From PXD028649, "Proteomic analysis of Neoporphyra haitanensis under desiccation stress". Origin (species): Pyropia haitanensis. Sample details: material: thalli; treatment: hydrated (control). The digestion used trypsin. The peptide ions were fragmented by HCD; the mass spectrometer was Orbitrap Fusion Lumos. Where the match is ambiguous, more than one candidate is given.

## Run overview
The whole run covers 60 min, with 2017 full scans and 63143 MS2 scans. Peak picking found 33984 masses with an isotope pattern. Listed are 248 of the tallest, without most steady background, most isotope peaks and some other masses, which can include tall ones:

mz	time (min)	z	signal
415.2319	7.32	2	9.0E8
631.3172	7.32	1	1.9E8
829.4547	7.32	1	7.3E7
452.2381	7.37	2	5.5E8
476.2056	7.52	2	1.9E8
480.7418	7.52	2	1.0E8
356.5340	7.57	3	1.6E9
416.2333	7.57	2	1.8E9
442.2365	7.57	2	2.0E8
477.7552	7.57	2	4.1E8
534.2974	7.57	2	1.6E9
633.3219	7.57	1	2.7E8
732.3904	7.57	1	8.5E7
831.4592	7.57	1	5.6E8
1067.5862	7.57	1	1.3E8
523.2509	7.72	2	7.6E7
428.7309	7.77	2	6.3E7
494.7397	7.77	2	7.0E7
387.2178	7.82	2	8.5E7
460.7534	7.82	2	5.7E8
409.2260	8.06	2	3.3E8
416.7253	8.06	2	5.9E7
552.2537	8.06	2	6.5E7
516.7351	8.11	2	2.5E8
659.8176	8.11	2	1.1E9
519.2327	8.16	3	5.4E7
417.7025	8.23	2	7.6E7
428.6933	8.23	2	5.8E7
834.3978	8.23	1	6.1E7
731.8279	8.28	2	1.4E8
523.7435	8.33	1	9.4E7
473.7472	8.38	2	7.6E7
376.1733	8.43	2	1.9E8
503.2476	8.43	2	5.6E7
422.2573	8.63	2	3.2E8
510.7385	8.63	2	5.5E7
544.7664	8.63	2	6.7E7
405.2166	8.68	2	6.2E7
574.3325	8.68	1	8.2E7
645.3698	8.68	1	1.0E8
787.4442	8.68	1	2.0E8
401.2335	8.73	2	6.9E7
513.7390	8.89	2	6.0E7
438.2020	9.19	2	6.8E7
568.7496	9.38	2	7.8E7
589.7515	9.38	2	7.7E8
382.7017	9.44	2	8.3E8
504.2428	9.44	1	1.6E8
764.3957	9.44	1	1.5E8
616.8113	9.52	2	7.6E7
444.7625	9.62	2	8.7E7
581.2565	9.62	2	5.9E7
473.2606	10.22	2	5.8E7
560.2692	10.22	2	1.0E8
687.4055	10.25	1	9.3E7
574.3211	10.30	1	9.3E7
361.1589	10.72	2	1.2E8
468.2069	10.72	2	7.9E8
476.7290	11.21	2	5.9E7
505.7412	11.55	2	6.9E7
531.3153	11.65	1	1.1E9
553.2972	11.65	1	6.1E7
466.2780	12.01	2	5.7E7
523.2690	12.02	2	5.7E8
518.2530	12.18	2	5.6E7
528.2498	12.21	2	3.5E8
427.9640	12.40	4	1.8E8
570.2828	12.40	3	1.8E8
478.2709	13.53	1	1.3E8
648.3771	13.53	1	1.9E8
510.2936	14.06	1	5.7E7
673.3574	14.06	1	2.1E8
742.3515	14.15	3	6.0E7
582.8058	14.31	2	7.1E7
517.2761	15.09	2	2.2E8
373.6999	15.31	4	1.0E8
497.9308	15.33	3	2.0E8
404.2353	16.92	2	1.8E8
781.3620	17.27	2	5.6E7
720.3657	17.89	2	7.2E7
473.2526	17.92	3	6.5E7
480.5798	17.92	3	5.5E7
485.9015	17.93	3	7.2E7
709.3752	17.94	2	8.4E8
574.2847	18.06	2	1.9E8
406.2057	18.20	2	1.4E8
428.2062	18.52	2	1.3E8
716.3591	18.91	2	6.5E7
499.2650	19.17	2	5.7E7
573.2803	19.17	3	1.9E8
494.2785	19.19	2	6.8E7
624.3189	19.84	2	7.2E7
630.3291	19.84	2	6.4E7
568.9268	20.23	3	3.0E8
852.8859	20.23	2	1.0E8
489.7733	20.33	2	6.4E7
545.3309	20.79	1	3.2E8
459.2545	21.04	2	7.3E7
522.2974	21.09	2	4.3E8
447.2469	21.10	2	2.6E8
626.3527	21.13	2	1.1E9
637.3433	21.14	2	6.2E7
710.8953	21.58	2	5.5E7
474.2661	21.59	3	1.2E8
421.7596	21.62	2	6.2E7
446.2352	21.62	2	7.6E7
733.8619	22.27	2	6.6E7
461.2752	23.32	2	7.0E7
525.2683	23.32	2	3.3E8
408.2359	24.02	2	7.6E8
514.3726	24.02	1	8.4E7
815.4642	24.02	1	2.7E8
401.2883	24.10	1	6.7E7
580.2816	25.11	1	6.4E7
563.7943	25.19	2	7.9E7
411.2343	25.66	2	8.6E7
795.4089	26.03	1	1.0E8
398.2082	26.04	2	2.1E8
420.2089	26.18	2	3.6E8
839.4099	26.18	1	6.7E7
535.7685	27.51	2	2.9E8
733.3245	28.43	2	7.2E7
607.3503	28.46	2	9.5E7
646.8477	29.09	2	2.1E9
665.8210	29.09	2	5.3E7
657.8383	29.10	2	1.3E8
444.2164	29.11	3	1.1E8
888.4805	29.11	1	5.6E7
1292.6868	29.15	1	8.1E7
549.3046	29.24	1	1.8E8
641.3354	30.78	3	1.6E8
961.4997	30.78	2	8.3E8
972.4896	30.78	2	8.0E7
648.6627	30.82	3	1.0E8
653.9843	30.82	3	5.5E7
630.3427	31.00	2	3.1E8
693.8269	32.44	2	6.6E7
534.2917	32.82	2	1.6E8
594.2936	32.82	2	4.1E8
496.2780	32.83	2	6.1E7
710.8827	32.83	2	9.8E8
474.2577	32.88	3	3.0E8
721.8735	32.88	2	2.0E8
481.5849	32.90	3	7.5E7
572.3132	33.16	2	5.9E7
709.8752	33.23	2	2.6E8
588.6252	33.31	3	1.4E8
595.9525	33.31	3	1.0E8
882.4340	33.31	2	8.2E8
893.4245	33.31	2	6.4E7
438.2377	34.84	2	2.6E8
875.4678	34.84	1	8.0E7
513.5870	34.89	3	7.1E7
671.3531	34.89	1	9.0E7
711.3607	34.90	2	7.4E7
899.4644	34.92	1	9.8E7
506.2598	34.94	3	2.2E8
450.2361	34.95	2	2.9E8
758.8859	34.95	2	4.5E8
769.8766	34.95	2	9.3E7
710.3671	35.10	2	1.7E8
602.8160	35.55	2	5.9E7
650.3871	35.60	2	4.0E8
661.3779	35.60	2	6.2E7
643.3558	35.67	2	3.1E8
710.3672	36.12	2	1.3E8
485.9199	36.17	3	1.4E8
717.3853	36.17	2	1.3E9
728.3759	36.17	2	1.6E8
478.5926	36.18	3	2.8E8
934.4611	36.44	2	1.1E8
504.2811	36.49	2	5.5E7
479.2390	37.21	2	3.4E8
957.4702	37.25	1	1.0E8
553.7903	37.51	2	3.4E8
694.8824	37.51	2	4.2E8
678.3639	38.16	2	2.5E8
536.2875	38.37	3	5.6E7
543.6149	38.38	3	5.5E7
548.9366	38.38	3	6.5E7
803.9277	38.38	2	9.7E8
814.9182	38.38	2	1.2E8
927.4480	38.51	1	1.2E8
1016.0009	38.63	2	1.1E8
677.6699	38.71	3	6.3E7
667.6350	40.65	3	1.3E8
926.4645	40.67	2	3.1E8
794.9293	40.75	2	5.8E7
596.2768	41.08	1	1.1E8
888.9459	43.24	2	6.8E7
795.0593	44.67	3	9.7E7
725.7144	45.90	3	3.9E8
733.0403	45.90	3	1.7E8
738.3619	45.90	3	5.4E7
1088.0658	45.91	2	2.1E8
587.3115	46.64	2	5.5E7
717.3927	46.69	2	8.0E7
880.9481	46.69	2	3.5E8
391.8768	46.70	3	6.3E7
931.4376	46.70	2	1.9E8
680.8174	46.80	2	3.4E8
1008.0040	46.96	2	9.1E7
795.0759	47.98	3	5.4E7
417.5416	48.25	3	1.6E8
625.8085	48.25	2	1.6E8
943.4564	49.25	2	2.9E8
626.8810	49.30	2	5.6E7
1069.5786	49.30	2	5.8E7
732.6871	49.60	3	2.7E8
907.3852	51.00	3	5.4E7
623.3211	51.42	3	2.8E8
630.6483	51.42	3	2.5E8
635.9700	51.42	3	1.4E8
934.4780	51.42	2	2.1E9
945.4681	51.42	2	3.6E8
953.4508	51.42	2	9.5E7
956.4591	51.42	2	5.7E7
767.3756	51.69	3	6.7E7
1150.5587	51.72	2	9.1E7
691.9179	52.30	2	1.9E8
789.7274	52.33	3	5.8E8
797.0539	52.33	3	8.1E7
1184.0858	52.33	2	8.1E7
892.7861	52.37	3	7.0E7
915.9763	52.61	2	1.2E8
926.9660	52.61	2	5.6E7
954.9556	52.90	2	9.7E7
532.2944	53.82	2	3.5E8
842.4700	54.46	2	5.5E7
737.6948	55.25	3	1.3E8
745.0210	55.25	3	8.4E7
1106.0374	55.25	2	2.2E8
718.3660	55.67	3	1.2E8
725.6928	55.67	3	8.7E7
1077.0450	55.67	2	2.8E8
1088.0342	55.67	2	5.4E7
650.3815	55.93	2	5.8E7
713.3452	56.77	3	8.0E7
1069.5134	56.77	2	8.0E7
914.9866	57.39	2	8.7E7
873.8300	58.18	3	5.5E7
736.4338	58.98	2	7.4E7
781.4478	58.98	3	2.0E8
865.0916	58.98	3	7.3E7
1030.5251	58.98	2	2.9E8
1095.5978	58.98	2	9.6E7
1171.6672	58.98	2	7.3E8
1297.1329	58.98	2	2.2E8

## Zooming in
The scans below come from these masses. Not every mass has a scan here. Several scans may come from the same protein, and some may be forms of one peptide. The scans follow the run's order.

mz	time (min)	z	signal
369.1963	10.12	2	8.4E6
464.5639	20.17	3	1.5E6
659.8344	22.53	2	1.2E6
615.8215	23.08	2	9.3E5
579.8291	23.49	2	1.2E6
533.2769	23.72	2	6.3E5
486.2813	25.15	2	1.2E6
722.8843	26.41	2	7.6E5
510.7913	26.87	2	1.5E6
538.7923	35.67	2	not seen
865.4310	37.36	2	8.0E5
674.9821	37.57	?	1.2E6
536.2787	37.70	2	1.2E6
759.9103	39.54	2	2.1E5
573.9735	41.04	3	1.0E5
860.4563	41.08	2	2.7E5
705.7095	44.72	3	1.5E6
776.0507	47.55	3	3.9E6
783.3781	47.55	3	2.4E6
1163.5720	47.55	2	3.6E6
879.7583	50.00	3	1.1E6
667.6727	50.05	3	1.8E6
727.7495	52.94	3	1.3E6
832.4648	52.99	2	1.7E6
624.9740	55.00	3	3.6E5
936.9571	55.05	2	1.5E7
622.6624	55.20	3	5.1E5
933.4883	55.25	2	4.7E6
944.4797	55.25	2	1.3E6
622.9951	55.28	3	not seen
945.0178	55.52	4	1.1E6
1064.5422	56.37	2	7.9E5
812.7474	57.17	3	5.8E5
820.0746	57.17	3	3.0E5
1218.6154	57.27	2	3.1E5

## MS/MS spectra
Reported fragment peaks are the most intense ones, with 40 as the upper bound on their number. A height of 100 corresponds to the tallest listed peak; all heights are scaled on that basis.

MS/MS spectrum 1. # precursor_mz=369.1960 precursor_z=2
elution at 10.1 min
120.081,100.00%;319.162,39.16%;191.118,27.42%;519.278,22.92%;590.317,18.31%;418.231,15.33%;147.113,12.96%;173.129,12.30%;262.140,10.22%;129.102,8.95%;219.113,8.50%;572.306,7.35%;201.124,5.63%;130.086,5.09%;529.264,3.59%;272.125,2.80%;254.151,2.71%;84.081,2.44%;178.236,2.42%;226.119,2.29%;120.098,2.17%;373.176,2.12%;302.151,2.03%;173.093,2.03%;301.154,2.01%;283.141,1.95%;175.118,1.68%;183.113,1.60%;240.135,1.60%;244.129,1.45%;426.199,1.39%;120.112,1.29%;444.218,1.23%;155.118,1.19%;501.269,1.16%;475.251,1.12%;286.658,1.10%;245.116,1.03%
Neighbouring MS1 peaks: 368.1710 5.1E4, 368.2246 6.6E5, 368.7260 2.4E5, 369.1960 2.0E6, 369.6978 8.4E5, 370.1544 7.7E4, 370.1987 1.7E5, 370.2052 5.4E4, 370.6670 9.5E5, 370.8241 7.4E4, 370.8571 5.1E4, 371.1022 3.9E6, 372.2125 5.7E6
Interpretation: FATVGDK
Confidence: 99%
Not ruled out: nothing close
Protein: Uncharacterized protein (I4F81_000079, A0ACC3BHV6, Pyropia yezoensis)
Fragment assignments: 120.081 -> Imm-F, 319.162 -> y3, 191.118 -> a2, 519.278 -> y5, 590.317 -> y6, 418.231 -> y4, 147.113 -> y1, 173.129 -> TV-CO internal, 262.140 -> y2, 129.102 -> y1-H2O, 219.113 -> b2, 572.306 -> y6-H2O, 201.124 -> TV internal, 130.086 -> y1-NH3, 272.125 -> VGD internal, 84.081 -> Imm-K-NH3, 302.151 -> b3-H2O, 173.093 -> AT internal, 301.154 -> y3-H2O, 183.113 -> TV-H2O internal, 244.129 -> y2-H2O, 501.269 -> y5-H2O, 286.658 -> y6-H2O^2, 245.116 -> y2-NH3

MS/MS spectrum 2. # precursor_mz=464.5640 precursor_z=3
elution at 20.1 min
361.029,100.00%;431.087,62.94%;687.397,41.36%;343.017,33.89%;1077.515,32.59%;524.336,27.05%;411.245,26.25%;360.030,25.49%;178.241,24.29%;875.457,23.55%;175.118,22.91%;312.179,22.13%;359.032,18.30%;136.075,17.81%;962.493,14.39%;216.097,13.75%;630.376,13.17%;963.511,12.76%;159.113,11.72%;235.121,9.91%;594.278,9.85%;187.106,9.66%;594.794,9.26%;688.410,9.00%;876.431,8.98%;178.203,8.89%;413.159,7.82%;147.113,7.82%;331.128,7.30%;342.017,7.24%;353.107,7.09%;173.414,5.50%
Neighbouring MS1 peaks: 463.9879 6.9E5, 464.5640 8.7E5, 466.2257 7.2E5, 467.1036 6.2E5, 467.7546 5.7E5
Interpretation: VSQDSGMYLVHR
Confidence: 99%
Not ruled out: nothing close
Protein: Large ribosomal subunit protein uL4c (rpl4, M9PS11, Pyropia haitanensis)
Fragment assignments: 687.397 -> y5, 1077.515 -> y9, 524.336 -> y4, 411.245 -> y3, 875.457 -> y7, 175.118 -> y1, 312.179 -> y2, 136.075 -> Imm-Y, 962.493 -> y8, 216.097 -> SQ internal, 159.113 -> a2, 594.278 -> y10-H2O^2, 187.106 -> b2, 413.159 -> b4-NH3, 331.128 -> SQD internal

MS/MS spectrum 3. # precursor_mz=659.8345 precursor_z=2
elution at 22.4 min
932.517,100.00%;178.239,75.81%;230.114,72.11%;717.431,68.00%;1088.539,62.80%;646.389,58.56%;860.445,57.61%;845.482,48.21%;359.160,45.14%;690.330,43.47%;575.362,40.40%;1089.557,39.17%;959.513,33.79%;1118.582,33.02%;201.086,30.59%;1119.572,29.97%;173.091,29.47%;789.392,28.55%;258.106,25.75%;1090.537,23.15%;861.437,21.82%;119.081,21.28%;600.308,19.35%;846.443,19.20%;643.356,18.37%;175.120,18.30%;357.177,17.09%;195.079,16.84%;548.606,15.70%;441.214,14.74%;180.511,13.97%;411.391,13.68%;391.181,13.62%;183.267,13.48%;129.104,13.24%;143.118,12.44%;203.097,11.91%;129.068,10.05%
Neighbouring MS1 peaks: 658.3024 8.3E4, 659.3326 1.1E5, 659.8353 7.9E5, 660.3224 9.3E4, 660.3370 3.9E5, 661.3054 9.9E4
Interpretation: AEGESQAASLISR
Confidence: 99%
Not ruled out: nothing close
Protein: Uncharacterized protein (I4F81_011575, A0ACC3CG78, Pyropia yezoensis)
Fragment assignments: 932.517 -> y9, 230.114 -> a3, 717.431 -> y7, 646.389 -> y6, 845.482 -> y8, 575.362 -> y5, 1118.582 -> y11, 201.086 -> b2, 173.091 -> a2, 258.106 -> b3, 175.120 -> y1

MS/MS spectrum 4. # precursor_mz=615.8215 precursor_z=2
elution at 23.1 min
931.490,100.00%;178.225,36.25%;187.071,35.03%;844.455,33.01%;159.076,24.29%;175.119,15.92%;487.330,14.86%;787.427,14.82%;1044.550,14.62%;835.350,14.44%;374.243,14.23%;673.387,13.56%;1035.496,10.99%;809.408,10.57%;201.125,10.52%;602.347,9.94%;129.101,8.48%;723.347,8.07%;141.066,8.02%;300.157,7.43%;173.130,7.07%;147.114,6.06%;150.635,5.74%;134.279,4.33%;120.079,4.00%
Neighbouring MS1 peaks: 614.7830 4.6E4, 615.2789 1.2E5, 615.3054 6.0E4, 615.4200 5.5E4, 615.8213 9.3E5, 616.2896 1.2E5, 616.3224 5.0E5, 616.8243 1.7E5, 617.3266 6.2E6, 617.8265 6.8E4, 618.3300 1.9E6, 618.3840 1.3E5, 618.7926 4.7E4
Interpretation: GEISGNADLNLK
Confidence: 99%
Not ruled out: nothing close
Protein: Large ribosomal subunit protein uL4c (rpl4, M9PS11, Pyropia haitanensis)
Fragment assignments: 931.490 -> y9, 187.071 -> b2, 844.455 -> y8, 159.076 -> a2, 487.330 -> y4, 787.427 -> y7, 1044.550 -> y10, 374.243 -> y3, 673.387 -> y6, 201.125 -> IS internal, 602.347 -> y5, 129.101 -> y1-H2O, 300.157 -> b3, 173.130 -> IS-CO internal, 147.114 -> y1

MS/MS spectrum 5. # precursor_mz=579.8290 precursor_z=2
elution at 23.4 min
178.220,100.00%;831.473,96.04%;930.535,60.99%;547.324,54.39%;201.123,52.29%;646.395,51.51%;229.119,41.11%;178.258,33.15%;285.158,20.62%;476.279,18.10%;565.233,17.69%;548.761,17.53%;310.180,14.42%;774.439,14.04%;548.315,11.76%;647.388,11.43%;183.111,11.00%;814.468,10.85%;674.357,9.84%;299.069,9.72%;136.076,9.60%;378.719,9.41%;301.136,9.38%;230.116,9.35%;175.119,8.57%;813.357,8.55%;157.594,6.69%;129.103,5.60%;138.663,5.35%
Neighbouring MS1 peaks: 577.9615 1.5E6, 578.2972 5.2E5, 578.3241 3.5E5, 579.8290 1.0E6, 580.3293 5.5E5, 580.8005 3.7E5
Interpretation: EVVGQVASTIR
Confidence: 99%
Not ruled out: nothing close
Protein: Large ribosomal subunit protein uL6c (rpl6, M9PQZ1, Pyropia haitanensis)
Fragment assignments: 831.473 -> y8, 930.535 -> y9, 547.324 -> y5, 201.123 -> a2, 646.395 -> y6, 229.119 -> b2, 285.158 -> VGQ internal, 476.279 -> y4, 310.180 -> b3-H2O, 774.439 -> y7, 378.719 -> y7-H2O^2, 175.119 -> y1

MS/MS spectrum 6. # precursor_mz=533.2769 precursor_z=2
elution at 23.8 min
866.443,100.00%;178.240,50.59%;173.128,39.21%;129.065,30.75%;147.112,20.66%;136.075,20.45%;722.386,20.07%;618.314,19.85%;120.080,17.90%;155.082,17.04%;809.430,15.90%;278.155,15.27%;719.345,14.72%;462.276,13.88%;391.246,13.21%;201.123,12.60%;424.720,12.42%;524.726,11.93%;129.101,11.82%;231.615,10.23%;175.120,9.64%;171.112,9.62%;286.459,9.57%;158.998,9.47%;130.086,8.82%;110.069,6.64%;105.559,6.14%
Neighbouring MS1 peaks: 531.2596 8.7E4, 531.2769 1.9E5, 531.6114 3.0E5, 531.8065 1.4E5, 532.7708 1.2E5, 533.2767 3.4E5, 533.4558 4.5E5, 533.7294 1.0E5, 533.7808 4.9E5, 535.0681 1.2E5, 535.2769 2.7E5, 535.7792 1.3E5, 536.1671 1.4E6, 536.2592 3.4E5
Interpretation: AGAGSM(+15.99)IALMK
Confidence: 98%
Not ruled out: nothing close
Protein: Uncharacterized protein (I4F81_008087, A0ACC3C6Y4, Pyropia yezoensis)
Fragment assignments: 866.443 -> y8, 129.065 -> b2, 147.112 -> y1, 722.386 -> y6, 809.430 -> y7, 278.155 -> y2, 462.276 -> y4, 424.720 -> y8-H2O^2, 129.101 -> y1-H2O, 130.086 -> y1-NH3

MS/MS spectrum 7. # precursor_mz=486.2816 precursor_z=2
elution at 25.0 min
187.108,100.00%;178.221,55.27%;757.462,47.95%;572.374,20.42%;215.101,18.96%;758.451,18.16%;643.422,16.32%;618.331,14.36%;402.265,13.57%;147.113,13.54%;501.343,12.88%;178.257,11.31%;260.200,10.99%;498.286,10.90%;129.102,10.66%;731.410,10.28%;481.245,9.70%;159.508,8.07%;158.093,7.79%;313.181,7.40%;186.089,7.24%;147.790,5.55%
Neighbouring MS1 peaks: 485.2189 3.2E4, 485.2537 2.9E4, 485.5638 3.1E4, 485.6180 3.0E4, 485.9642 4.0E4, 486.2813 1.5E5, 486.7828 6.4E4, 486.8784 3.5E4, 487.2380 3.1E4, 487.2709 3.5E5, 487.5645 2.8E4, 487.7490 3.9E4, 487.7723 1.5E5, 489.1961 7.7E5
Interpretation: DVNAAVAAIK
Confidence: 99%
Not ruled out: nothing close
Protein: Uncharacterized protein (I4F81_006455, A0ACC3C158, Pyropia yezoensis)
Fragment assignments: 187.108 -> a2, 757.462 -> y8, 572.374 -> y6, 215.101 -> b2, 643.422 -> y7, 402.265 -> y4, 147.113 -> y1, 501.343 -> y5, 260.200 -> y2, 129.102 -> y1-H2O, 158.093 -> NA-CO internal, 186.089 -> NA internal

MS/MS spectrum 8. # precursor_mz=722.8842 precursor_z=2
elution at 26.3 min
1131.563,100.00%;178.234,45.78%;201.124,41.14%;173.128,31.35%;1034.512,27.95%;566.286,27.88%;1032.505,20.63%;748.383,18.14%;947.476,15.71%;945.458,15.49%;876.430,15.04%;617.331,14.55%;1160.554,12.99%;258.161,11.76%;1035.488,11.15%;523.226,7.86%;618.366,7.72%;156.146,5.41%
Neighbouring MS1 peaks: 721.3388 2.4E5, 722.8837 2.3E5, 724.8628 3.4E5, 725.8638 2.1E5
Interpretation: TVLPSAQMVQSQR
Confidence: 99%
Not ruled out: nothing close
Protein: Uncharacterized protein (I4F81_004438, A0ACC3BUZ3, Pyropia yezoensis)
Fragment assignments: 1131.563 -> y10, 201.124 -> b2, 173.128 -> a2, 1034.512 -> y9, 566.286 -> y10^2, 748.383 -> y6, 947.476 -> y8, 876.430 -> y7, 617.331 -> y5

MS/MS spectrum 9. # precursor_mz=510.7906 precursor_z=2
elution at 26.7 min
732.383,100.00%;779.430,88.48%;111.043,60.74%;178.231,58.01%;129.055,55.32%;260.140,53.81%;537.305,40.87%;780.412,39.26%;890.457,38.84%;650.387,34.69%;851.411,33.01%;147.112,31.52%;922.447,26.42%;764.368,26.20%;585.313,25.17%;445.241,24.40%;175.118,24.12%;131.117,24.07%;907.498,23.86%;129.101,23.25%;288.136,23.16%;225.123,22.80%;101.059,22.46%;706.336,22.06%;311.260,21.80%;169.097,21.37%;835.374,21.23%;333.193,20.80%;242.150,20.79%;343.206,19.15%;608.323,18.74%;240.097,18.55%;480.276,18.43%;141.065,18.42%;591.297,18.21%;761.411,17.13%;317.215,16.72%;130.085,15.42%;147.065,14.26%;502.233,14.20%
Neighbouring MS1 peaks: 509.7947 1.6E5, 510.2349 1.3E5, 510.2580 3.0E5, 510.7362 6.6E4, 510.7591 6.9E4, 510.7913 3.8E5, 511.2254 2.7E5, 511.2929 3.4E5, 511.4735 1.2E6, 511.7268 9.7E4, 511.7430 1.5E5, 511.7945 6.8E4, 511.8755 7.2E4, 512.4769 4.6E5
Interpretation: LQEIGYGIK
Confidence: 99%
Not ruled out: nothing close
Protein: Uncharacterized protein (I4F81_004105, A0ACC3BV07, Pyropia yezoensis)
Fragment assignments: 779.430 -> y7, 537.305 -> y5, 890.457 -> y8-NH3, 650.387 -> y6, 147.112 -> y1, 445.241 -> y8-H2O^2, 907.498 -> y8, 129.101 -> y1-H2O, 225.123 -> b2-NH3, 242.150 -> b2, 480.276 -> y4, 761.411 -> y7-H2O, 317.215 -> y3, 130.085 -> y1-NH3

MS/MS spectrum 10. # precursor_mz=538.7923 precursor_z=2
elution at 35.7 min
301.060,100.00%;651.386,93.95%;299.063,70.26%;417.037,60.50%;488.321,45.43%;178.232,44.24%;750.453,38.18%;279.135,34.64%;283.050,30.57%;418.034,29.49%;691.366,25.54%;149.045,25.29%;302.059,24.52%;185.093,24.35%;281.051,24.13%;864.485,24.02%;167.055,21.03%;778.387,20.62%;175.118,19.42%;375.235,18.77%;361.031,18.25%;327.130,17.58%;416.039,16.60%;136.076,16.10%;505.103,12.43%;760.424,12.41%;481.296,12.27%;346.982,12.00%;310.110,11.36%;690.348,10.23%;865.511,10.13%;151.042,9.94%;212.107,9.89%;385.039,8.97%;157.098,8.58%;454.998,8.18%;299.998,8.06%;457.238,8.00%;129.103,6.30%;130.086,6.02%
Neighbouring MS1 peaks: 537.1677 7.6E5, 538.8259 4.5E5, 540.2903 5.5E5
Interpretation: DPNVYLSIR
Confidence: 99%
Not ruled out: nothing close
Protein: Large ribosomal subunit protein uL4c (rpl4, M9PS11, Pyropia haitanensis)
Fragment assignments: 651.386 -> y5, 488.321 -> y4, 750.453 -> y6, 185.093 -> a2, 864.485 -> y7, 175.118 -> y1, 375.235 -> y3, 327.130 -> b3, 136.076 -> Imm-Y

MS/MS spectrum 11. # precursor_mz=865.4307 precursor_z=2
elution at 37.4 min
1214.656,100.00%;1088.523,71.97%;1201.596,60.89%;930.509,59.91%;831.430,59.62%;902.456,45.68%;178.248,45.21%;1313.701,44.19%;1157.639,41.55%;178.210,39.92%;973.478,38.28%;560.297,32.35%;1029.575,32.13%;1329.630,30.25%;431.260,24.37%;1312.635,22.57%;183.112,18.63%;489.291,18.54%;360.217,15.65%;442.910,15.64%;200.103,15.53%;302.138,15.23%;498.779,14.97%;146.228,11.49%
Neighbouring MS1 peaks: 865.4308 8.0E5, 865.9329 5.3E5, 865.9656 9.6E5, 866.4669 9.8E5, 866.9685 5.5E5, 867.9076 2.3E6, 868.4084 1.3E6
Interpretation: VTEAQLDAAGVDQAWR
Confidence: 90%
Not ruled out: nothing close
Protein: Uncharacterized protein (I4F81_006876, A0ACC3C390, Pyropia yezoensis)
Fragment assignments: 1088.523 -> y10, 1201.596 -> y11, 902.456 -> y8, 973.478 -> y9, 560.297 -> y4, 1329.630 -> y12, 1312.635 -> y12-NH3, 183.112 -> b2-H2O, 200.103 -> AAG internal, 302.138 -> TEA internal

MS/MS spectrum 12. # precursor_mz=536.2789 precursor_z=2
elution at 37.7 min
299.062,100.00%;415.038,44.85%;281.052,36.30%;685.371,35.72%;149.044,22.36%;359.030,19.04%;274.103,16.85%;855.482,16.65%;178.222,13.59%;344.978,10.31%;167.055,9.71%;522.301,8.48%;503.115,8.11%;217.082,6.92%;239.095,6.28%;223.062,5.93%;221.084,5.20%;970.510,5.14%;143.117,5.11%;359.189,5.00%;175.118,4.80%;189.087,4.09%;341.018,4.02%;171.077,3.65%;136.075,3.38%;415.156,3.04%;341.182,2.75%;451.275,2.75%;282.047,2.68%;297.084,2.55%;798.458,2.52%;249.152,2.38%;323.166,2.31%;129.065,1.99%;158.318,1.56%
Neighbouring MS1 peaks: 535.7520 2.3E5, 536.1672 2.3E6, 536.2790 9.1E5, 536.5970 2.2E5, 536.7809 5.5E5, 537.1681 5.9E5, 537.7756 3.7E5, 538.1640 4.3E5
Interpretation: TDGIYAYIR
Confidence: 99%
Not ruled out: nothing close
Protein: Uncharacterized protein (I4F81_007292, A0ACC3C4F6, Pyropia yezoensis)
Fragment assignments: 685.371 -> y5, 274.103 -> b3, 855.482 -> y7, 522.301 -> y4, 217.082 -> b2, 970.510 -> y8, 175.118 -> y1, 189.087 -> a2, 136.075 -> Imm-Y, 451.275 -> y3, 798.458 -> y6

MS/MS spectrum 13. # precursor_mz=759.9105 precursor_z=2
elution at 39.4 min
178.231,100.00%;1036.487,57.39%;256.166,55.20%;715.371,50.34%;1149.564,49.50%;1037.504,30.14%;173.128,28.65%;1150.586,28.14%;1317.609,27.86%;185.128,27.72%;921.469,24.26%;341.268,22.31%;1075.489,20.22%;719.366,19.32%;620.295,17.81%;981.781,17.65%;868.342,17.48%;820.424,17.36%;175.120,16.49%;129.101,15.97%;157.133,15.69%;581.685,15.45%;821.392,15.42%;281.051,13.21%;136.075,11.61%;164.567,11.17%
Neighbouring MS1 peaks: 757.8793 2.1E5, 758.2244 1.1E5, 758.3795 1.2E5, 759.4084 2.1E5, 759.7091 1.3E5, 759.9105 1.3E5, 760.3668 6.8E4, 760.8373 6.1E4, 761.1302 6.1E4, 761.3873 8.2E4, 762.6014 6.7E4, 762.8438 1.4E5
Interpretation: LAALLDTTVSDAEAK via the M+1 peak
Confidence: 99%
Not ruled out: nothing close
Protein: Uncharacterized protein (I4F81_004207, A0ACC3BUR3, Pyropia yezoensis)
Fragment assignments: 1036.487 -> y10, 256.166 -> b3, 1149.564 -> y11, 185.128 -> b2, 921.469 -> y9, 719.366 -> y7, 620.295 -> y6, 820.424 -> y8, 157.133 -> a2

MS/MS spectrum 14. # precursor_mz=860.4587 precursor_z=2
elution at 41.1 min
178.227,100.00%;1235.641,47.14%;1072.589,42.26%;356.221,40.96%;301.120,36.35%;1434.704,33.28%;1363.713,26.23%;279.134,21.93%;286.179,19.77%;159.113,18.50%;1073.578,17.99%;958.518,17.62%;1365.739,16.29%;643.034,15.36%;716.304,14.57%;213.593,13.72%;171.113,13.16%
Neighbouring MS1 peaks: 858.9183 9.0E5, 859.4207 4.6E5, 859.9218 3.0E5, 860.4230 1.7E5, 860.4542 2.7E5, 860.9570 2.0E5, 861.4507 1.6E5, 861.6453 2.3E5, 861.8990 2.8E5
Interpretation: SVVAQYNAEQLLTQR
Confidence: 90%
Not ruled out: nothing close
Protein: Uncharacterized protein (I4F81_011575, A0ACC3CG78, Pyropia yezoensis)
Fragment assignments: 1235.641 -> y10, 1072.589 -> y9, 1363.713 -> y11, 286.179 -> b3, 159.113 -> a2

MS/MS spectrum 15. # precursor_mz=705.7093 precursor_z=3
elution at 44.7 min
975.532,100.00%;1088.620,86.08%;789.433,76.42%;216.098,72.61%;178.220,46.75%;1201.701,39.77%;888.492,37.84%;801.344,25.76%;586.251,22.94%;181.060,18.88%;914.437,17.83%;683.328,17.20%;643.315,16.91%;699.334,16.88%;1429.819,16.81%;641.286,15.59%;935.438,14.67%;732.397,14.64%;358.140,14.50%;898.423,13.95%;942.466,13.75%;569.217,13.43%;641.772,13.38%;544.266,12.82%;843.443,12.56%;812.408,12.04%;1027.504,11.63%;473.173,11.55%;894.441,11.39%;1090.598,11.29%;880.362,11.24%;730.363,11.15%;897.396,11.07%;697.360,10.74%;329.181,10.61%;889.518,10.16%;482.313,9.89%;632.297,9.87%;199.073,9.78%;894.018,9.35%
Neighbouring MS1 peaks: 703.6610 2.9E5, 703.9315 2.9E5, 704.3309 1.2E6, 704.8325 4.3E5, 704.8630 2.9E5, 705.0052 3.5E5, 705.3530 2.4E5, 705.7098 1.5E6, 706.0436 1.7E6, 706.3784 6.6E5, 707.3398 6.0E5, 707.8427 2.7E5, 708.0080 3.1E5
Interpretation: SQIDNQDLILSVGYSHVVK
Confidence: 99%
Not ruled out: nothing close
Protein: Large ribosomal subunit protein uL6c (rpl6, M9PQZ1, Pyropia haitanensis)
Fragment assignments: 975.532 -> y9, 1088.620 -> y10, 789.433 -> y7, 216.098 -> b2, 1201.701 -> y11, 888.492 -> y8, 801.344 -> b7, 914.437 -> b8, 1429.819 -> y13, 732.397 -> y6, 358.140 -> DNQ internal, 1027.504 -> b9, 897.396 -> b8-NH3, 329.181 -> b3, 482.313 -> y4, 199.073 -> b2-NH3

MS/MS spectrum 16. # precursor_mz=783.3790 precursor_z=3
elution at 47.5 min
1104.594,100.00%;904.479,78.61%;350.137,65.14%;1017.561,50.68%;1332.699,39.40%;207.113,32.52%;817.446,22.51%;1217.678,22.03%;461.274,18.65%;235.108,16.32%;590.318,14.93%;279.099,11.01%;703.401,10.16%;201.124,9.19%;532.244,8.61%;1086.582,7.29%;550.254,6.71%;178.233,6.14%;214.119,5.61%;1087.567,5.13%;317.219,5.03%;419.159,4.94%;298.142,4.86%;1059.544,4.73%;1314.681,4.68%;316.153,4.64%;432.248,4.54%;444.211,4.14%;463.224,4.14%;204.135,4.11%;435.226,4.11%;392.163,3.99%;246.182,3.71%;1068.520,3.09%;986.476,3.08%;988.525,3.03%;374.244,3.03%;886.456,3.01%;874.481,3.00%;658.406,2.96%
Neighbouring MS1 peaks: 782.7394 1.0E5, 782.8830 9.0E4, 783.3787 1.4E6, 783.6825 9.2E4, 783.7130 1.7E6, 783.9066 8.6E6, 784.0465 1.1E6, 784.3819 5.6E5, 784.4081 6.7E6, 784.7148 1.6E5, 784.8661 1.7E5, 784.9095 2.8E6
Interpretation: no confident match

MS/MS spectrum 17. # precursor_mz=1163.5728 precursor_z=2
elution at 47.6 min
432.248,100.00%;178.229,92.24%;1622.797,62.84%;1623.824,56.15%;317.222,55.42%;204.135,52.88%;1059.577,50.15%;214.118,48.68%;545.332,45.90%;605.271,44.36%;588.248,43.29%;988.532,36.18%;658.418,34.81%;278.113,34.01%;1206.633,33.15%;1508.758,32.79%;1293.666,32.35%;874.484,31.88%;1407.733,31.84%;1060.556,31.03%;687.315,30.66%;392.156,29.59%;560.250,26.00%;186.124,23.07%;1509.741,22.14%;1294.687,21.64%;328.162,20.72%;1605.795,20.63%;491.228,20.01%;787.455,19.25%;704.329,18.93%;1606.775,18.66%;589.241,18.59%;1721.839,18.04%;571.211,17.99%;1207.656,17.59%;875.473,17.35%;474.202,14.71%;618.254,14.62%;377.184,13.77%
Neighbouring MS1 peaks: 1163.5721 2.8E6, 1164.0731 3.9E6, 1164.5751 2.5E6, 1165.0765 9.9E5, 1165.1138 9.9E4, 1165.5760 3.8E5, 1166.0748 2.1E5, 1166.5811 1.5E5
Interpretation: VNYNNVNTNSFANSELIDLGK
Confidence: 99%
Not ruled out: nothing close
Protein: Photosystem I reaction center subunit IV (psaE, M9PQQ3, Pyropia haitanensis)
Fragment assignments: 432.248 -> y4, 1622.797 -> y15, 317.222 -> y3, 204.135 -> y2, 1059.577 -> y10, 214.118 -> b2, 545.332 -> y5, 605.271 -> b5, 588.248 -> b5-NH3, 988.532 -> y9, 658.418 -> y6, 278.113 -> NY internal, 1206.633 -> y11, 1508.758 -> y14, 1293.666 -> y12, 874.484 -> y8, 1407.733 -> y13, 687.315 -> b6-NH3, 392.156 -> NYN internal, 186.124 -> a2, 328.162 -> NNV internal, 1605.795 -> y15-NH3, 491.228 -> b4, 787.455 -> y7, 704.329 -> b6, 1721.839 -> y16, 474.202 -> b4-NH3, 377.184 -> b3

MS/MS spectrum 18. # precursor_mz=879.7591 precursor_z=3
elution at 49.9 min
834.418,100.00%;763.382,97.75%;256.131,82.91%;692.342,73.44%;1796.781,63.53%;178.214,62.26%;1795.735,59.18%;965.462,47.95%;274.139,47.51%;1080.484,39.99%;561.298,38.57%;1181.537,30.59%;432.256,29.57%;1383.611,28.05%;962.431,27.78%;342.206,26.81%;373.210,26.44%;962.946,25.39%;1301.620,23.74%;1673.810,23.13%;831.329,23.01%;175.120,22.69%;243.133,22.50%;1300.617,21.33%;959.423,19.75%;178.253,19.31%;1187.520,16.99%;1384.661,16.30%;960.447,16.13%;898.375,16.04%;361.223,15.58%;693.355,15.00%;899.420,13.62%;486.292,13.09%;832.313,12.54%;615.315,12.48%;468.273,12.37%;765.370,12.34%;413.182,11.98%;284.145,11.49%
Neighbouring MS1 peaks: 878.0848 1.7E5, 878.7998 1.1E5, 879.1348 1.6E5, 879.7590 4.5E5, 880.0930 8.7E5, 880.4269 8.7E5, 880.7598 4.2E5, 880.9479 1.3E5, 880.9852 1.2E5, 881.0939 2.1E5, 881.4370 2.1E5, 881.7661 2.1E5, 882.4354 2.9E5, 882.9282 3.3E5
Interpretation: SSVVLEVKPWESDTDMAAM(+15.99)EAAVR
Confidence: 99%
Not ruled out: nothing close
Protein: Uncharacterized protein (I4F81_004105, A0ACC3BV07, Pyropia yezoensis)
Fragment assignments: 834.418 -> y8, 763.382 -> y7, 256.131 -> b3-H2O, 692.342 -> y6, 1795.735 -> y16, 965.462 -> y9, 274.139 -> b3, 1080.484 -> y10, 1181.537 -> y11, 1383.611 -> y13, 962.431 -> y17^2, 342.206 -> VLE internal, 373.210 -> b4, 175.120 -> y1, 243.133 -> LE internal, 898.375 -> y16^2, 486.292 -> b5, 468.273 -> b5-H2O, 413.182 -> PWE internal

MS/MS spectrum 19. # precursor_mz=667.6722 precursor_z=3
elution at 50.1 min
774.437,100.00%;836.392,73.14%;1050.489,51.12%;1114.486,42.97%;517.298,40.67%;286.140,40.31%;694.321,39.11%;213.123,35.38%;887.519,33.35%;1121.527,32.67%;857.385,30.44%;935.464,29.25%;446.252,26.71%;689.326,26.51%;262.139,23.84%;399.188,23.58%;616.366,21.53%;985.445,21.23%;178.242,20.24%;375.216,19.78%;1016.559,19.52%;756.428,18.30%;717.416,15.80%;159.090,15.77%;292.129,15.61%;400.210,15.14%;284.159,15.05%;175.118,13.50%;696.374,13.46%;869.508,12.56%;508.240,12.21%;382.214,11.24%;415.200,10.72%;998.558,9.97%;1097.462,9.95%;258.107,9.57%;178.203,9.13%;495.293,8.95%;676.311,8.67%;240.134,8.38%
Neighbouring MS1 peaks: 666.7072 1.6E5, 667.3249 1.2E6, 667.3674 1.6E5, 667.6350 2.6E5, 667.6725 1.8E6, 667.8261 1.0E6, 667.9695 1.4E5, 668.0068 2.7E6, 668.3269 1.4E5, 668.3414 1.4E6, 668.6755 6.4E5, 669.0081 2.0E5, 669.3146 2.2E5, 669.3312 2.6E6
Interpretation: KESYWYQELGTVAAIDK
Confidence: 70%
Not ruled out: KESYWYQEIGTVAAIDK [30%]
The sequence fits with Ile and with Leu.
Protein: Photosystem I reaction center subunit IV (psaE, M9PQQ3, Pyropia haitanensis)
Fragment assignments (top candidate): 774.437 -> y8, 1114.486 -> b8, 517.298 -> y5, 694.321 -> b5, 887.519 -> y9, 857.385 -> b6, 262.139 -> y2, 616.366 -> y6, 985.445 -> b7, 1016.559 -> y10, 756.428 -> y8-H2O, 717.416 -> y7, 159.090 -> Imm-W, 292.129 -> YQ internal, 869.508 -> y9-H2O, 508.240 -> b4, 998.558 -> y10-H2O, 1097.462 -> b8-NH3, 258.107 -> QE internal, 676.311 -> b5-H2O, 240.134 -> b2-H2O

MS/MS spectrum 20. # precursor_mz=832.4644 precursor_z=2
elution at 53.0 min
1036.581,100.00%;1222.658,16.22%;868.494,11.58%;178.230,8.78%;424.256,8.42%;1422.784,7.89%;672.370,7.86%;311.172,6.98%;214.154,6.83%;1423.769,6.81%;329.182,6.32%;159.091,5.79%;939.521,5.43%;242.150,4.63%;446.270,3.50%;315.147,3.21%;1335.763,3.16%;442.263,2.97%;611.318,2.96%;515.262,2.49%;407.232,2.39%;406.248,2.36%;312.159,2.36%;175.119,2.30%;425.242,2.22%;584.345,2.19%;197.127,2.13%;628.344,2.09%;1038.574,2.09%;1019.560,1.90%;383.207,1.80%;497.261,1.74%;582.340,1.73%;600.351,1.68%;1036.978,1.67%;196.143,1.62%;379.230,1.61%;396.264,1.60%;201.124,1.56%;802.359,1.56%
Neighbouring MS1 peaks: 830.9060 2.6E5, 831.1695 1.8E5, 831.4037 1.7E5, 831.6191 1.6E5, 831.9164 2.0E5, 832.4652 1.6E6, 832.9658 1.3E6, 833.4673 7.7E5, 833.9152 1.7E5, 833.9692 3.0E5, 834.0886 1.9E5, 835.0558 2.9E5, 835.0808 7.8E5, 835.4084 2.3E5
Interpretation: QISLWPAPVPEGTLR
Confidence: 99%
Not ruled out: nothing close
Protein: Uncharacterized protein (I4F81_007292, A0ACC3C4F6, Pyropia yezoensis)
Fragment assignments: 1036.581 -> y10, 1222.658 -> y11, 868.494 -> y8, 424.256 -> b4-H2O, 1422.784 -> y13, 672.370 -> y6, 311.172 -> b3-H2O, 214.154 -> a2, 329.182 -> b3, 159.091 -> Imm-W, 939.521 -> y9, 242.150 -> b2, 446.270 -> y4, 1335.763 -> y12, 442.263 -> b4, 611.318 -> b5-NH3, 312.159 -> b3-NH3, 175.119 -> y1, 425.242 -> b4-NH3, 197.127 -> PV internal, 628.344 -> b5, 1019.560 -> y10-NH3, 600.351 -> a5, 201.124 -> IS internal

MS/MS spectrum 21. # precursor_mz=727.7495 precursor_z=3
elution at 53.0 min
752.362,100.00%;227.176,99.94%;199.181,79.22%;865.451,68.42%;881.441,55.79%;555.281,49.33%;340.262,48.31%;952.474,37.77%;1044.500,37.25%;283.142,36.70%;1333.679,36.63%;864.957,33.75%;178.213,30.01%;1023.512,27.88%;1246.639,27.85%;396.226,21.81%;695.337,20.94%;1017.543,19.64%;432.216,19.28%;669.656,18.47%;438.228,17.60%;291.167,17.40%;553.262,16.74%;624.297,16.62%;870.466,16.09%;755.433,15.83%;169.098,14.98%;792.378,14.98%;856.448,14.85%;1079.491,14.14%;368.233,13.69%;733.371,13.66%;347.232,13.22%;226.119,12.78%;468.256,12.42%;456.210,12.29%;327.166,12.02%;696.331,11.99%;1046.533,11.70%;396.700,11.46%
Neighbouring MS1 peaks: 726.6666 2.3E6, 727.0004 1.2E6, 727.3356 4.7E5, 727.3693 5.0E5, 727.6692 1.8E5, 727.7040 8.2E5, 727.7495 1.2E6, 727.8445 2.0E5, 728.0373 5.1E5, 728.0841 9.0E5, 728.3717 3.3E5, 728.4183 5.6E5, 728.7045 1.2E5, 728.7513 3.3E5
Interpretation: IILLPANLSTQFDGHTITVK
Confidence: 90%
Not ruled out: nothing close
Protein: Large ribosomal subunit protein uL6c (rpl6, M9PQZ1, Pyropia haitanensis)
Fragment assignments: 227.176 -> b2, 199.181 -> a2, 865.451 -> y16^2 isotope, 340.262 -> b3, 283.142 -> PAN internal, 1333.679 -> y12, 864.957 -> y16^2, 1246.639 -> y11, 396.226 -> LPAN internal, 1017.543 -> y9, 870.466 -> y8, 755.433 -> y7, 856.448 -> y16-NH3^2, 347.232 -> y3

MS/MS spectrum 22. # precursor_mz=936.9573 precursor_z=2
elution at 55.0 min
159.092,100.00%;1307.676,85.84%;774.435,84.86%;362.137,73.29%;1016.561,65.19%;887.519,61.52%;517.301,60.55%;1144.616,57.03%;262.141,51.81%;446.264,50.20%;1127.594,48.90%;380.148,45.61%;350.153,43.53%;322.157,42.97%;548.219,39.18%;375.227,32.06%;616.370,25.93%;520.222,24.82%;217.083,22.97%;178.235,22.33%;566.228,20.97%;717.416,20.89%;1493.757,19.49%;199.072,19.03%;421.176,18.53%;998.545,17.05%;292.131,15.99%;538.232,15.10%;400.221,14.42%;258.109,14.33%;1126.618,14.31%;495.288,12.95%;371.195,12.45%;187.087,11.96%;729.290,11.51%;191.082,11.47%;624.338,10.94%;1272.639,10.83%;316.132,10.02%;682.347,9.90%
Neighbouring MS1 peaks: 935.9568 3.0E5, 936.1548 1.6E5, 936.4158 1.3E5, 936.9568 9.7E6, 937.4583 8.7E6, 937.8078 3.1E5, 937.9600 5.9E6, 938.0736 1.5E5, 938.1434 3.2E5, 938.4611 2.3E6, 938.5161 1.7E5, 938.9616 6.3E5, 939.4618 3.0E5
Interpretation: ESYWYQELGTVAAIDK
Confidence: 70%
Not ruled out: ESYWYQEIGTVAAIDK [30%]
The sequence fits with Ile and with Leu.
Protein: Photosystem I reaction center subunit IV (psaE, M9PQQ3, Pyropia haitanensis)
Fragment assignments (top candidate): 159.092 -> Imm-W, 1307.676 -> y12, 774.435 -> y8, 362.137 -> b3-H2O, 1016.561 -> y10, 887.519 -> y9, 517.301 -> y5, 1144.616 -> y11, 262.141 -> y2, 446.264 -> y4, 1127.594 -> y11-NH3, 380.148 -> b3, 350.153 -> YW internal, 322.157 -> YW-CO internal, 548.219 -> b4-H2O, 375.227 -> y3, 616.370 -> y6, 217.083 -> b2, 566.228 -> b4, 717.416 -> y7, 1493.757 -> y13, 199.072 -> b2-H2O, 421.176 -> YQE internal, 998.545 -> y10-H2O, 292.131 -> YQ internal, 538.232 -> a4, 258.109 -> QE internal, 1126.618 -> y11-H2O, 371.195 -> QEL internal, 729.290 -> b5

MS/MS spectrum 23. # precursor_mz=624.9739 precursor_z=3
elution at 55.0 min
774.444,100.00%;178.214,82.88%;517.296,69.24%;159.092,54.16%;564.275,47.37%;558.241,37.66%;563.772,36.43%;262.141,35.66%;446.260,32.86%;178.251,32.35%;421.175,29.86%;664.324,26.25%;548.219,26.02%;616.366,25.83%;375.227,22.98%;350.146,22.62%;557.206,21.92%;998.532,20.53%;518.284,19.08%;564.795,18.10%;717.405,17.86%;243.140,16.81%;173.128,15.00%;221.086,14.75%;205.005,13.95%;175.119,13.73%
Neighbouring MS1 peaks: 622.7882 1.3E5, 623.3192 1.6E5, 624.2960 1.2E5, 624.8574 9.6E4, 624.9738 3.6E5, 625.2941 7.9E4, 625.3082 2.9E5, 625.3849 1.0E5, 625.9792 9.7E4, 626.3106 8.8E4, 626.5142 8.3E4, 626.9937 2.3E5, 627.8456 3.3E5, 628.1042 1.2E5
Interpretation: ESYWYQELGTVAAIDK
Confidence: 60%
Not ruled out: ESYWYQEIGTVAAIDK [25%]
The sequence fits with Ile and with Leu.
Protein: Photosystem I reaction center subunit IV (psaE, M9PQQ3, Pyropia haitanensis)
Fragment assignments (top candidate): 774.444 -> y8, 517.296 -> y5, 159.092 -> Imm-W, 262.141 -> y2, 446.260 -> y4, 548.219 -> b4-H2O, 616.366 -> y6, 375.227 -> y3, 998.532 -> y10-H2O, 717.405 -> y7

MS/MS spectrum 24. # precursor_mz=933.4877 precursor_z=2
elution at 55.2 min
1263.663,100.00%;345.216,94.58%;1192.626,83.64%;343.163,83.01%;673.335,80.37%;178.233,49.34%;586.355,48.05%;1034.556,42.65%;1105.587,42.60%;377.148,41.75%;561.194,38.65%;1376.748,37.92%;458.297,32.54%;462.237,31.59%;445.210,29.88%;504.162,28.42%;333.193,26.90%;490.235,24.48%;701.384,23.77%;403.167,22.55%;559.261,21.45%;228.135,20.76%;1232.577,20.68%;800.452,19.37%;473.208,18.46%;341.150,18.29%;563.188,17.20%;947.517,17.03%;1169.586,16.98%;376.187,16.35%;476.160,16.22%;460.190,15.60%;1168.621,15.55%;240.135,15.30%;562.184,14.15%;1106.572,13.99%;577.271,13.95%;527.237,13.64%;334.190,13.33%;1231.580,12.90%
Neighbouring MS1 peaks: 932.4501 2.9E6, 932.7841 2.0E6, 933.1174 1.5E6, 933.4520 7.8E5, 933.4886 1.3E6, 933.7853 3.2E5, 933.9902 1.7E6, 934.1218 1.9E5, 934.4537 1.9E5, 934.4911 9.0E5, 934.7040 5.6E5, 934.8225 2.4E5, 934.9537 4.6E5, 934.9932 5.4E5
Interpretation: LNDFLASASFVDGALPTK
Confidence: 99%
Not ruled out: nothing close
Protein: Uncharacterized protein (I4F81_004105, A0ACC3BV07, Pyropia yezoensis)
Fragment assignments: 1263.663 -> y13, 345.216 -> y3, 1192.626 -> y12, 343.163 -> b3, 586.355 -> y6, 1034.556 -> y10, 1105.587 -> y11, 377.148 -> NDF internal, 1376.748 -> y14, 458.297 -> y4, 462.237 -> a4, 490.235 -> b4, 701.384 -> y7, 228.135 -> b2, 800.452 -> y8, 473.208 -> b4-NH3, 947.517 -> y9, 376.187 -> DFL internal

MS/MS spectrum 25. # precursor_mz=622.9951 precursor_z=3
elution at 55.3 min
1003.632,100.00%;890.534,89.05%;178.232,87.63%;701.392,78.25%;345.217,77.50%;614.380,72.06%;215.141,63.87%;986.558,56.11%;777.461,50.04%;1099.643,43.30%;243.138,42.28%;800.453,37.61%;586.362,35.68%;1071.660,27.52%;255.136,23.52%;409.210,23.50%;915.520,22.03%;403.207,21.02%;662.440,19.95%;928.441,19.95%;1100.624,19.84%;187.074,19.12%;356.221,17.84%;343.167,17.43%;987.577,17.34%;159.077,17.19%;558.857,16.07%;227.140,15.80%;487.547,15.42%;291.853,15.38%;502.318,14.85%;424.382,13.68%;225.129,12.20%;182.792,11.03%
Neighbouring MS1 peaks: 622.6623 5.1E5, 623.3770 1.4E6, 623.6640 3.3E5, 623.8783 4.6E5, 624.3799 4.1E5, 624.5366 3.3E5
Interpretation: LNDFLASASFVDGALPTK via the M+1 peak
Confidence: 90%
Not ruled out: nothing close
Protein: Uncharacterized protein (I4F81_004105, A0ACC3BV07, Pyropia yezoensis)
Fragment assignments: 701.392 -> y7, 345.217 -> y3, 800.453 -> y8, 586.362 -> y6, 343.167 -> b3

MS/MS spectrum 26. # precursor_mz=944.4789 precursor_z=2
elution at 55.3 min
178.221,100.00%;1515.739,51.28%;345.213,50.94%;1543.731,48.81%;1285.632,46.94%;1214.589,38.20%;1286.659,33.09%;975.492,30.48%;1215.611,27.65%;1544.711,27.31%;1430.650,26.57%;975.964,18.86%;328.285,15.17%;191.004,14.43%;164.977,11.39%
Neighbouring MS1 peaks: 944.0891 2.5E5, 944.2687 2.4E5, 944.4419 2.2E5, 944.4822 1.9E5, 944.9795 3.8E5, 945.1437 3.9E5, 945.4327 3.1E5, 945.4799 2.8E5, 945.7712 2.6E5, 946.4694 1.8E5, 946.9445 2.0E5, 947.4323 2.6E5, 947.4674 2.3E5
Interpretation: LNDFLASASFVDGALPTK + a sodium ion in place of a proton (+21.982 Da) (site open)
Confidence: 40%
Not ruled out: another sequence or form [60%]
Protein: Uncharacterized protein (I4F81_004105, A0ACC3BV07, Pyropia yezoensis), if the peptide is right
Fragment assignments: 1515.739 -> a15, 345.213 -> y3, 1543.731 -> b15, 1285.632 -> y13, 1214.589 -> y12, 1430.650 -> b14

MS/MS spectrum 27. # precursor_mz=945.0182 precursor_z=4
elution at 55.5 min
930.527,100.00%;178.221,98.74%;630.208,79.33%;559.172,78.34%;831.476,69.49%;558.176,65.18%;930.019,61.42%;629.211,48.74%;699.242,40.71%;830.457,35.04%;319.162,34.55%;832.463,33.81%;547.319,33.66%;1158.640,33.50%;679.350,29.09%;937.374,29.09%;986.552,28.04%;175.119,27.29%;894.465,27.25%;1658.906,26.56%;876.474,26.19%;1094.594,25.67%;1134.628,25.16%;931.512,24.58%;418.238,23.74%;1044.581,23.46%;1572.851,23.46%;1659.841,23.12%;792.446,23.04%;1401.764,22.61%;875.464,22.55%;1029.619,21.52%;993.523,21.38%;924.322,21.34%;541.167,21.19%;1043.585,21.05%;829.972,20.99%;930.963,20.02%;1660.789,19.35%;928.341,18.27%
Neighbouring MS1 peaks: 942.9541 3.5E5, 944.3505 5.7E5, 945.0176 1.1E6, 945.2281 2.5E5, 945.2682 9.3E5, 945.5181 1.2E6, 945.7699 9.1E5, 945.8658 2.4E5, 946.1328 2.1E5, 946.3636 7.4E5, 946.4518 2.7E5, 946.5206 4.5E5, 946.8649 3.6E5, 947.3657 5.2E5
Against scan 5, the neutral mass is about 2618.40 Da heavier. The peaks in common include that scan's y1, y5, y8 and y9.
Interpretation: IKPPENIQITVENNTNITVSGIDKEVVGQVASTIR
Confidence: 90%
Not ruled out: nothing close
Protein: Large ribosomal subunit protein uL6c (rpl6, M9PQZ1, Pyropia haitanensis)
Fragment assignments: 930.527 -> y9, 831.476 -> y8, 930.019 -> y18^2, 547.319 -> y5, 1158.640 -> y11, 986.552 -> y19^2, 175.119 -> y1, 894.465 -> b16-H2O^2, 1658.906 -> y16, 1094.594 -> b20-H2O^2, 1572.851 -> b14-H2O, 792.446 -> b7, 1401.764 -> y13, 1029.619 -> y10, 1043.585 -> y20^2, 829.972 -> y16^2

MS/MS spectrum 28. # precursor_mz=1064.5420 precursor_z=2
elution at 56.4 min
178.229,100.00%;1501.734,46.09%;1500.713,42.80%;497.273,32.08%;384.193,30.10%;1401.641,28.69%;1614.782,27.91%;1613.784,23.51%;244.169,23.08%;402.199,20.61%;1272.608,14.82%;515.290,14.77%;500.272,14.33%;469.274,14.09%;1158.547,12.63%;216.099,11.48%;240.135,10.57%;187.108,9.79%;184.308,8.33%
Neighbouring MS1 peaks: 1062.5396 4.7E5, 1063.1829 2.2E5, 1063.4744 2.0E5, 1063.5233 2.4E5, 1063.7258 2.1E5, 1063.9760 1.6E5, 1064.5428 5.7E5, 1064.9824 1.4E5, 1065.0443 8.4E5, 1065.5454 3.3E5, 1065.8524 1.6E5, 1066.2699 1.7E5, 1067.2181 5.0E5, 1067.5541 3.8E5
Interpretation: SVNTLIVENFNSYFQQPK
Confidence: 90%
Not ruled out: nothing close
Protein: Large ribosomal subunit protein uL4c (rpl4, M9PS11, Pyropia haitanensis)
Fragment assignments: 1500.713 -> y12, 497.273 -> b5-H2O, 384.193 -> b4-H2O, 1401.641 -> y11, 1614.782 -> y13 isotope, 1613.784 -> y13, 244.169 -> y2, 402.199 -> b4, 1272.608 -> y10, 515.290 -> b5, 1158.547 -> y9, 216.099 -> NT internal, 187.108 -> b2

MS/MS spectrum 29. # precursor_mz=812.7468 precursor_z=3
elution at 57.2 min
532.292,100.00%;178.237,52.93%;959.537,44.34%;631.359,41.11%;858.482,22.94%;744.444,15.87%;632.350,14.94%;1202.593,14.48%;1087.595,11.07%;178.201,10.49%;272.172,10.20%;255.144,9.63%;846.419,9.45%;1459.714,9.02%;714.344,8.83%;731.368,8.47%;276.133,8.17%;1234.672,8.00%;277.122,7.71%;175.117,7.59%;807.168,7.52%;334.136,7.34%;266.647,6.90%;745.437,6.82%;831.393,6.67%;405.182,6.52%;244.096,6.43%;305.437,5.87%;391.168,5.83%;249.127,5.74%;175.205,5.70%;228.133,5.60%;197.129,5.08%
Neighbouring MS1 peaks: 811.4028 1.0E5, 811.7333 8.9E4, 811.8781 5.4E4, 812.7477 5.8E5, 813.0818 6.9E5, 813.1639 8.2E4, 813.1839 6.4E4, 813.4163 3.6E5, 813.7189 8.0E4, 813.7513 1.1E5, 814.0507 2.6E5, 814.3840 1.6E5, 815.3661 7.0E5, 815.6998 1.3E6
Interpretation: FEGALNVDINEFQTNLVPYPR
Confidence: 99%
Not ruled out: nothing close
Protein: Uncharacterized protein (I4F81_006455, A0ACC3C158, Pyropia yezoensis)
Fragment assignments: 532.292 -> y4, 959.537 -> y8, 631.359 -> y5, 858.482 -> y7, 744.444 -> y6, 1202.593 -> b11, 1087.595 -> y9, 272.172 -> y2, 255.144 -> y2-NH3, 846.419 -> b8, 1459.714 -> b13-H2O, 714.344 -> b7-NH3, 731.368 -> b7, 1234.672 -> y10, 277.122 -> b2, 175.117 -> y1, 334.136 -> b3, 266.647 -> y4^2, 405.182 -> b4, 244.096 -> NE internal, 249.127 -> a2, 197.129 -> VP internal

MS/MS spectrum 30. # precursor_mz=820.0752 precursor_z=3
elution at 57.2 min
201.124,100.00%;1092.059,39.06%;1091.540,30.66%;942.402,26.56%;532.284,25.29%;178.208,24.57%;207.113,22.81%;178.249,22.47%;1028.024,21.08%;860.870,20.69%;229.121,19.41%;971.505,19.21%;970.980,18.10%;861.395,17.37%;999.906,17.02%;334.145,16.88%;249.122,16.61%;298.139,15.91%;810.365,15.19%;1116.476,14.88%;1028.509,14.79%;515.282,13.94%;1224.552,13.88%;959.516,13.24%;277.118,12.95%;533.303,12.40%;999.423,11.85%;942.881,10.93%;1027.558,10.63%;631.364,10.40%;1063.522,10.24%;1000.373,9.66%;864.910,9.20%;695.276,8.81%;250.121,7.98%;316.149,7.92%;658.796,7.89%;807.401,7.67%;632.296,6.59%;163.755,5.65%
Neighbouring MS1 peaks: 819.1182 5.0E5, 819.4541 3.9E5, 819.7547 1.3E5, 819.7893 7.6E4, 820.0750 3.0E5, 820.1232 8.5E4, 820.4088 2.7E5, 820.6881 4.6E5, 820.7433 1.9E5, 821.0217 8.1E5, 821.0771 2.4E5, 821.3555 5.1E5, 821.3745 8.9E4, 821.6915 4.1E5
Interpretation: FEGALNVDINEFQTNLVPYPR and a sodium ion in place of a proton (+21.982 Da), position not fixed by the fragments
Confidence: 40%
Not ruled out: another sequence or form [60%]
Protein: Uncharacterized protein (I4F81_006455, A0ACC3C158, Pyropia yezoensis), if the peptide is right
Fragment assignments: 1091.540 -> y19^2, 532.284 -> y4, 970.980 -> y16^2, 334.145 -> b3, 249.122 -> a2, 1224.552 -> b11, 959.516 -> y8, 277.118 -> b2, 631.364 -> y5, 632.296 -> b6

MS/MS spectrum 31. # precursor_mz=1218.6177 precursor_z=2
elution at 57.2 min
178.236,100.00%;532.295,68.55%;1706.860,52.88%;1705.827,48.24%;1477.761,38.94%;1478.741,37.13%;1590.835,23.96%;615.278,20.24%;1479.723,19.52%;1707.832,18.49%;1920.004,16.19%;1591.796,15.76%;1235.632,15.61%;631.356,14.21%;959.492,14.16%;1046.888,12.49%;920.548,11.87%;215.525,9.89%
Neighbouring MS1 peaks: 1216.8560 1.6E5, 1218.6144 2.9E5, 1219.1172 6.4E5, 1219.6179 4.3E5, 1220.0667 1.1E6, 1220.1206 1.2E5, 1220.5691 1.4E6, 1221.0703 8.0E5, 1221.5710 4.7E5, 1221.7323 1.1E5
Interpretation: FEGALNVDINEFQTNLVPYPR
Confidence: 90%
Not ruled out: nothing close
Protein: Uncharacterized protein (I4F81_006455, A0ACC3C158, Pyropia yezoensis)
Fragment assignments: 532.295 -> y4, 1705.827 -> y14, 1477.761 -> y12, 1590.835 -> y13, 615.278 -> b6-NH3, 631.356 -> y5, 959.492 -> b9

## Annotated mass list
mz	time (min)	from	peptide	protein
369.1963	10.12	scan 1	FATVGDK	Uncharacterized protein (A0ACC3BHV6)
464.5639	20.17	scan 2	VSQDSGMYLVHR	rpl4
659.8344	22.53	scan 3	AEGESQAASLISR	Uncharacterized protein (A0ACC3CG78)
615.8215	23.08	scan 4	GEISGNADLNLK	rpl4
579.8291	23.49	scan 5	EVVGQVASTIR	rpl6
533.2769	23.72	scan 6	AGAGSM(+15.99)IALMK	Uncharacterized protein (A0ACC3C6Y4)
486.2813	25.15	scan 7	DVNAAVAAIK	Uncharacterized protein (A0ACC3C158)
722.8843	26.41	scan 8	TVLPSAQMVQSQR	Uncharacterized protein (A0ACC3BUZ3)
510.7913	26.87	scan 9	LQEIGYGIK	Uncharacterized protein (A0ACC3BV07)
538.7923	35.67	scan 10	DPNVYLSIR	rpl4
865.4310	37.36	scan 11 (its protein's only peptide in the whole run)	VTEAQLDAAGVDQAWR	Uncharacterized protein (A0ACC3C390) (rests on one peptide)
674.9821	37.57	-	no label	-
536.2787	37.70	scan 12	TDGIYAYIR	Uncharacterized protein (A0ACC3C4F6)
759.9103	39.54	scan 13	LAALLDTTVSDAEAK via the M+1 peak	Uncharacterized protein (A0ACC3BUR3)
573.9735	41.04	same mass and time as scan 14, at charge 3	SVVAQYNAEQLLTQR	Uncharacterized protein (A0ACC3CG78)
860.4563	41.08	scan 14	SVVAQYNAEQLLTQR	Uncharacterized protein (A0ACC3CG78)
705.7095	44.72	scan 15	SQIDNQDLILSVGYSHVVK	rpl6
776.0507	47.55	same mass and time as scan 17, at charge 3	VNYNNVNTNSFANSELIDLGK	psaE
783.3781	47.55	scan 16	no label	-
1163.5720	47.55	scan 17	VNYNNVNTNSFANSELIDLGK	psaE
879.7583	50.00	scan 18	SSVVLEVKPWESDTDMAAM(+15.99)EAAVR	Uncharacterized protein (A0ACC3BV07)
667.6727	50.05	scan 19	KESYWYQELGTVAAIDK (I or L uncertain)	psaE
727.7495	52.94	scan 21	IILLPANLSTQFDGHTITVK	rpl6
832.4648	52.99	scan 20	QISLWPAPVPEGTLR	Uncharacterized protein (A0ACC3C4F6)
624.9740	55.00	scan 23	ESYWYQELGTVAAIDK (I or L uncertain)	psaE
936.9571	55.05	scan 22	ESYWYQELGTVAAIDK (I or L uncertain)	psaE
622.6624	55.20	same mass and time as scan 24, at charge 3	LNDFLASASFVDGALPTK	Uncharacterized protein (A0ACC3BV07)
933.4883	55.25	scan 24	LNDFLASASFVDGALPTK	Uncharacterized protein (A0ACC3BV07)
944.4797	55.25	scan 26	LNDFLASASFVDGALPTK with a sodium ion in place of a proton (+21.982 Da); the site is not settled (only a guess)	Uncharacterized protein (A0ACC3BV07), if the peptide is right
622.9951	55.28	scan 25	LNDFLASASFVDGALPTK via the M+1 peak	Uncharacterized protein (A0ACC3BV07)
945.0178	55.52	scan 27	IKPPENIQITVENNTNITVSGIDKEVVGQVASTIR	rpl6
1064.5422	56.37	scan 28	SVNTLIVENFNSYFQQPK	rpl4
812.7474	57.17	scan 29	FEGALNVDINEFQTNLVPYPR	Uncharacterized protein (A0ACC3C158)
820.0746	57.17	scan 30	FEGALNVDINEFQTNLVPYPR and a sodium ion in place of a proton (+21.982 Da), position not fixed by the fragments (only a guess)	Uncharacterized protein (A0ACC3C158), if the peptide is right
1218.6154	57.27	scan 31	FEGALNVDINEFQTNLVPYPR	Uncharacterized protein (A0ACC3C158)

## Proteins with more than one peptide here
- Scans 2, 4, 10 and 28: 4 peptides of Large ribosomal subunit protein uL4c (rpl4, M9PS11, Pyropia haitanensis). These scans cover residues 16-39, 122-139 and 166-174 of its 214 residues.
- Scans 3 and 14: 2 peptides of Uncharacterized protein (I4F81_011575, A0ACC3CG78, Pyropia yezoensis). These scans cover residues 140-154 and 225-237 of its 283 residues.
- Scans 5, 15, 21 and 27: 4 peptides of Large ribosomal subunit protein uL6c (rpl6, M9PQZ1, Pyropia haitanensis). These scans cover residues 8-27 and 96-149 of its 180 residues.
- Scans 7, 29 and 31: 2 peptides of Uncharacterized protein (I4F81_006455, A0ACC3C158, Pyropia yezoensis). These scans cover residues 250-270 and 333-342 of its 413 residues. Scan 30 may belong here too.
- Scans 9, 18, 24 and 25: 3 peptides of Uncharacterized protein (I4F81_004105, A0ACC3BV07, Pyropia yezoensis). These scans cover residues 16-33, 207-230 and 244-252 of its 293 residues. Scan 26 may belong here too.
- Scans 12 and 20: 2 peptides of Uncharacterized protein (I4F81_007292, A0ACC3C4F6, Pyropia yezoensis). These scans cover residues 207-230 of its 299 residues.
- Scans 17, 19, 22 and 23: 3 peptides of Photosystem I reaction center subunit IV (psaE, M9PQQ3, Pyropia haitanensis). These scans cover residues 12-28 and 42-62 of its 62 residues.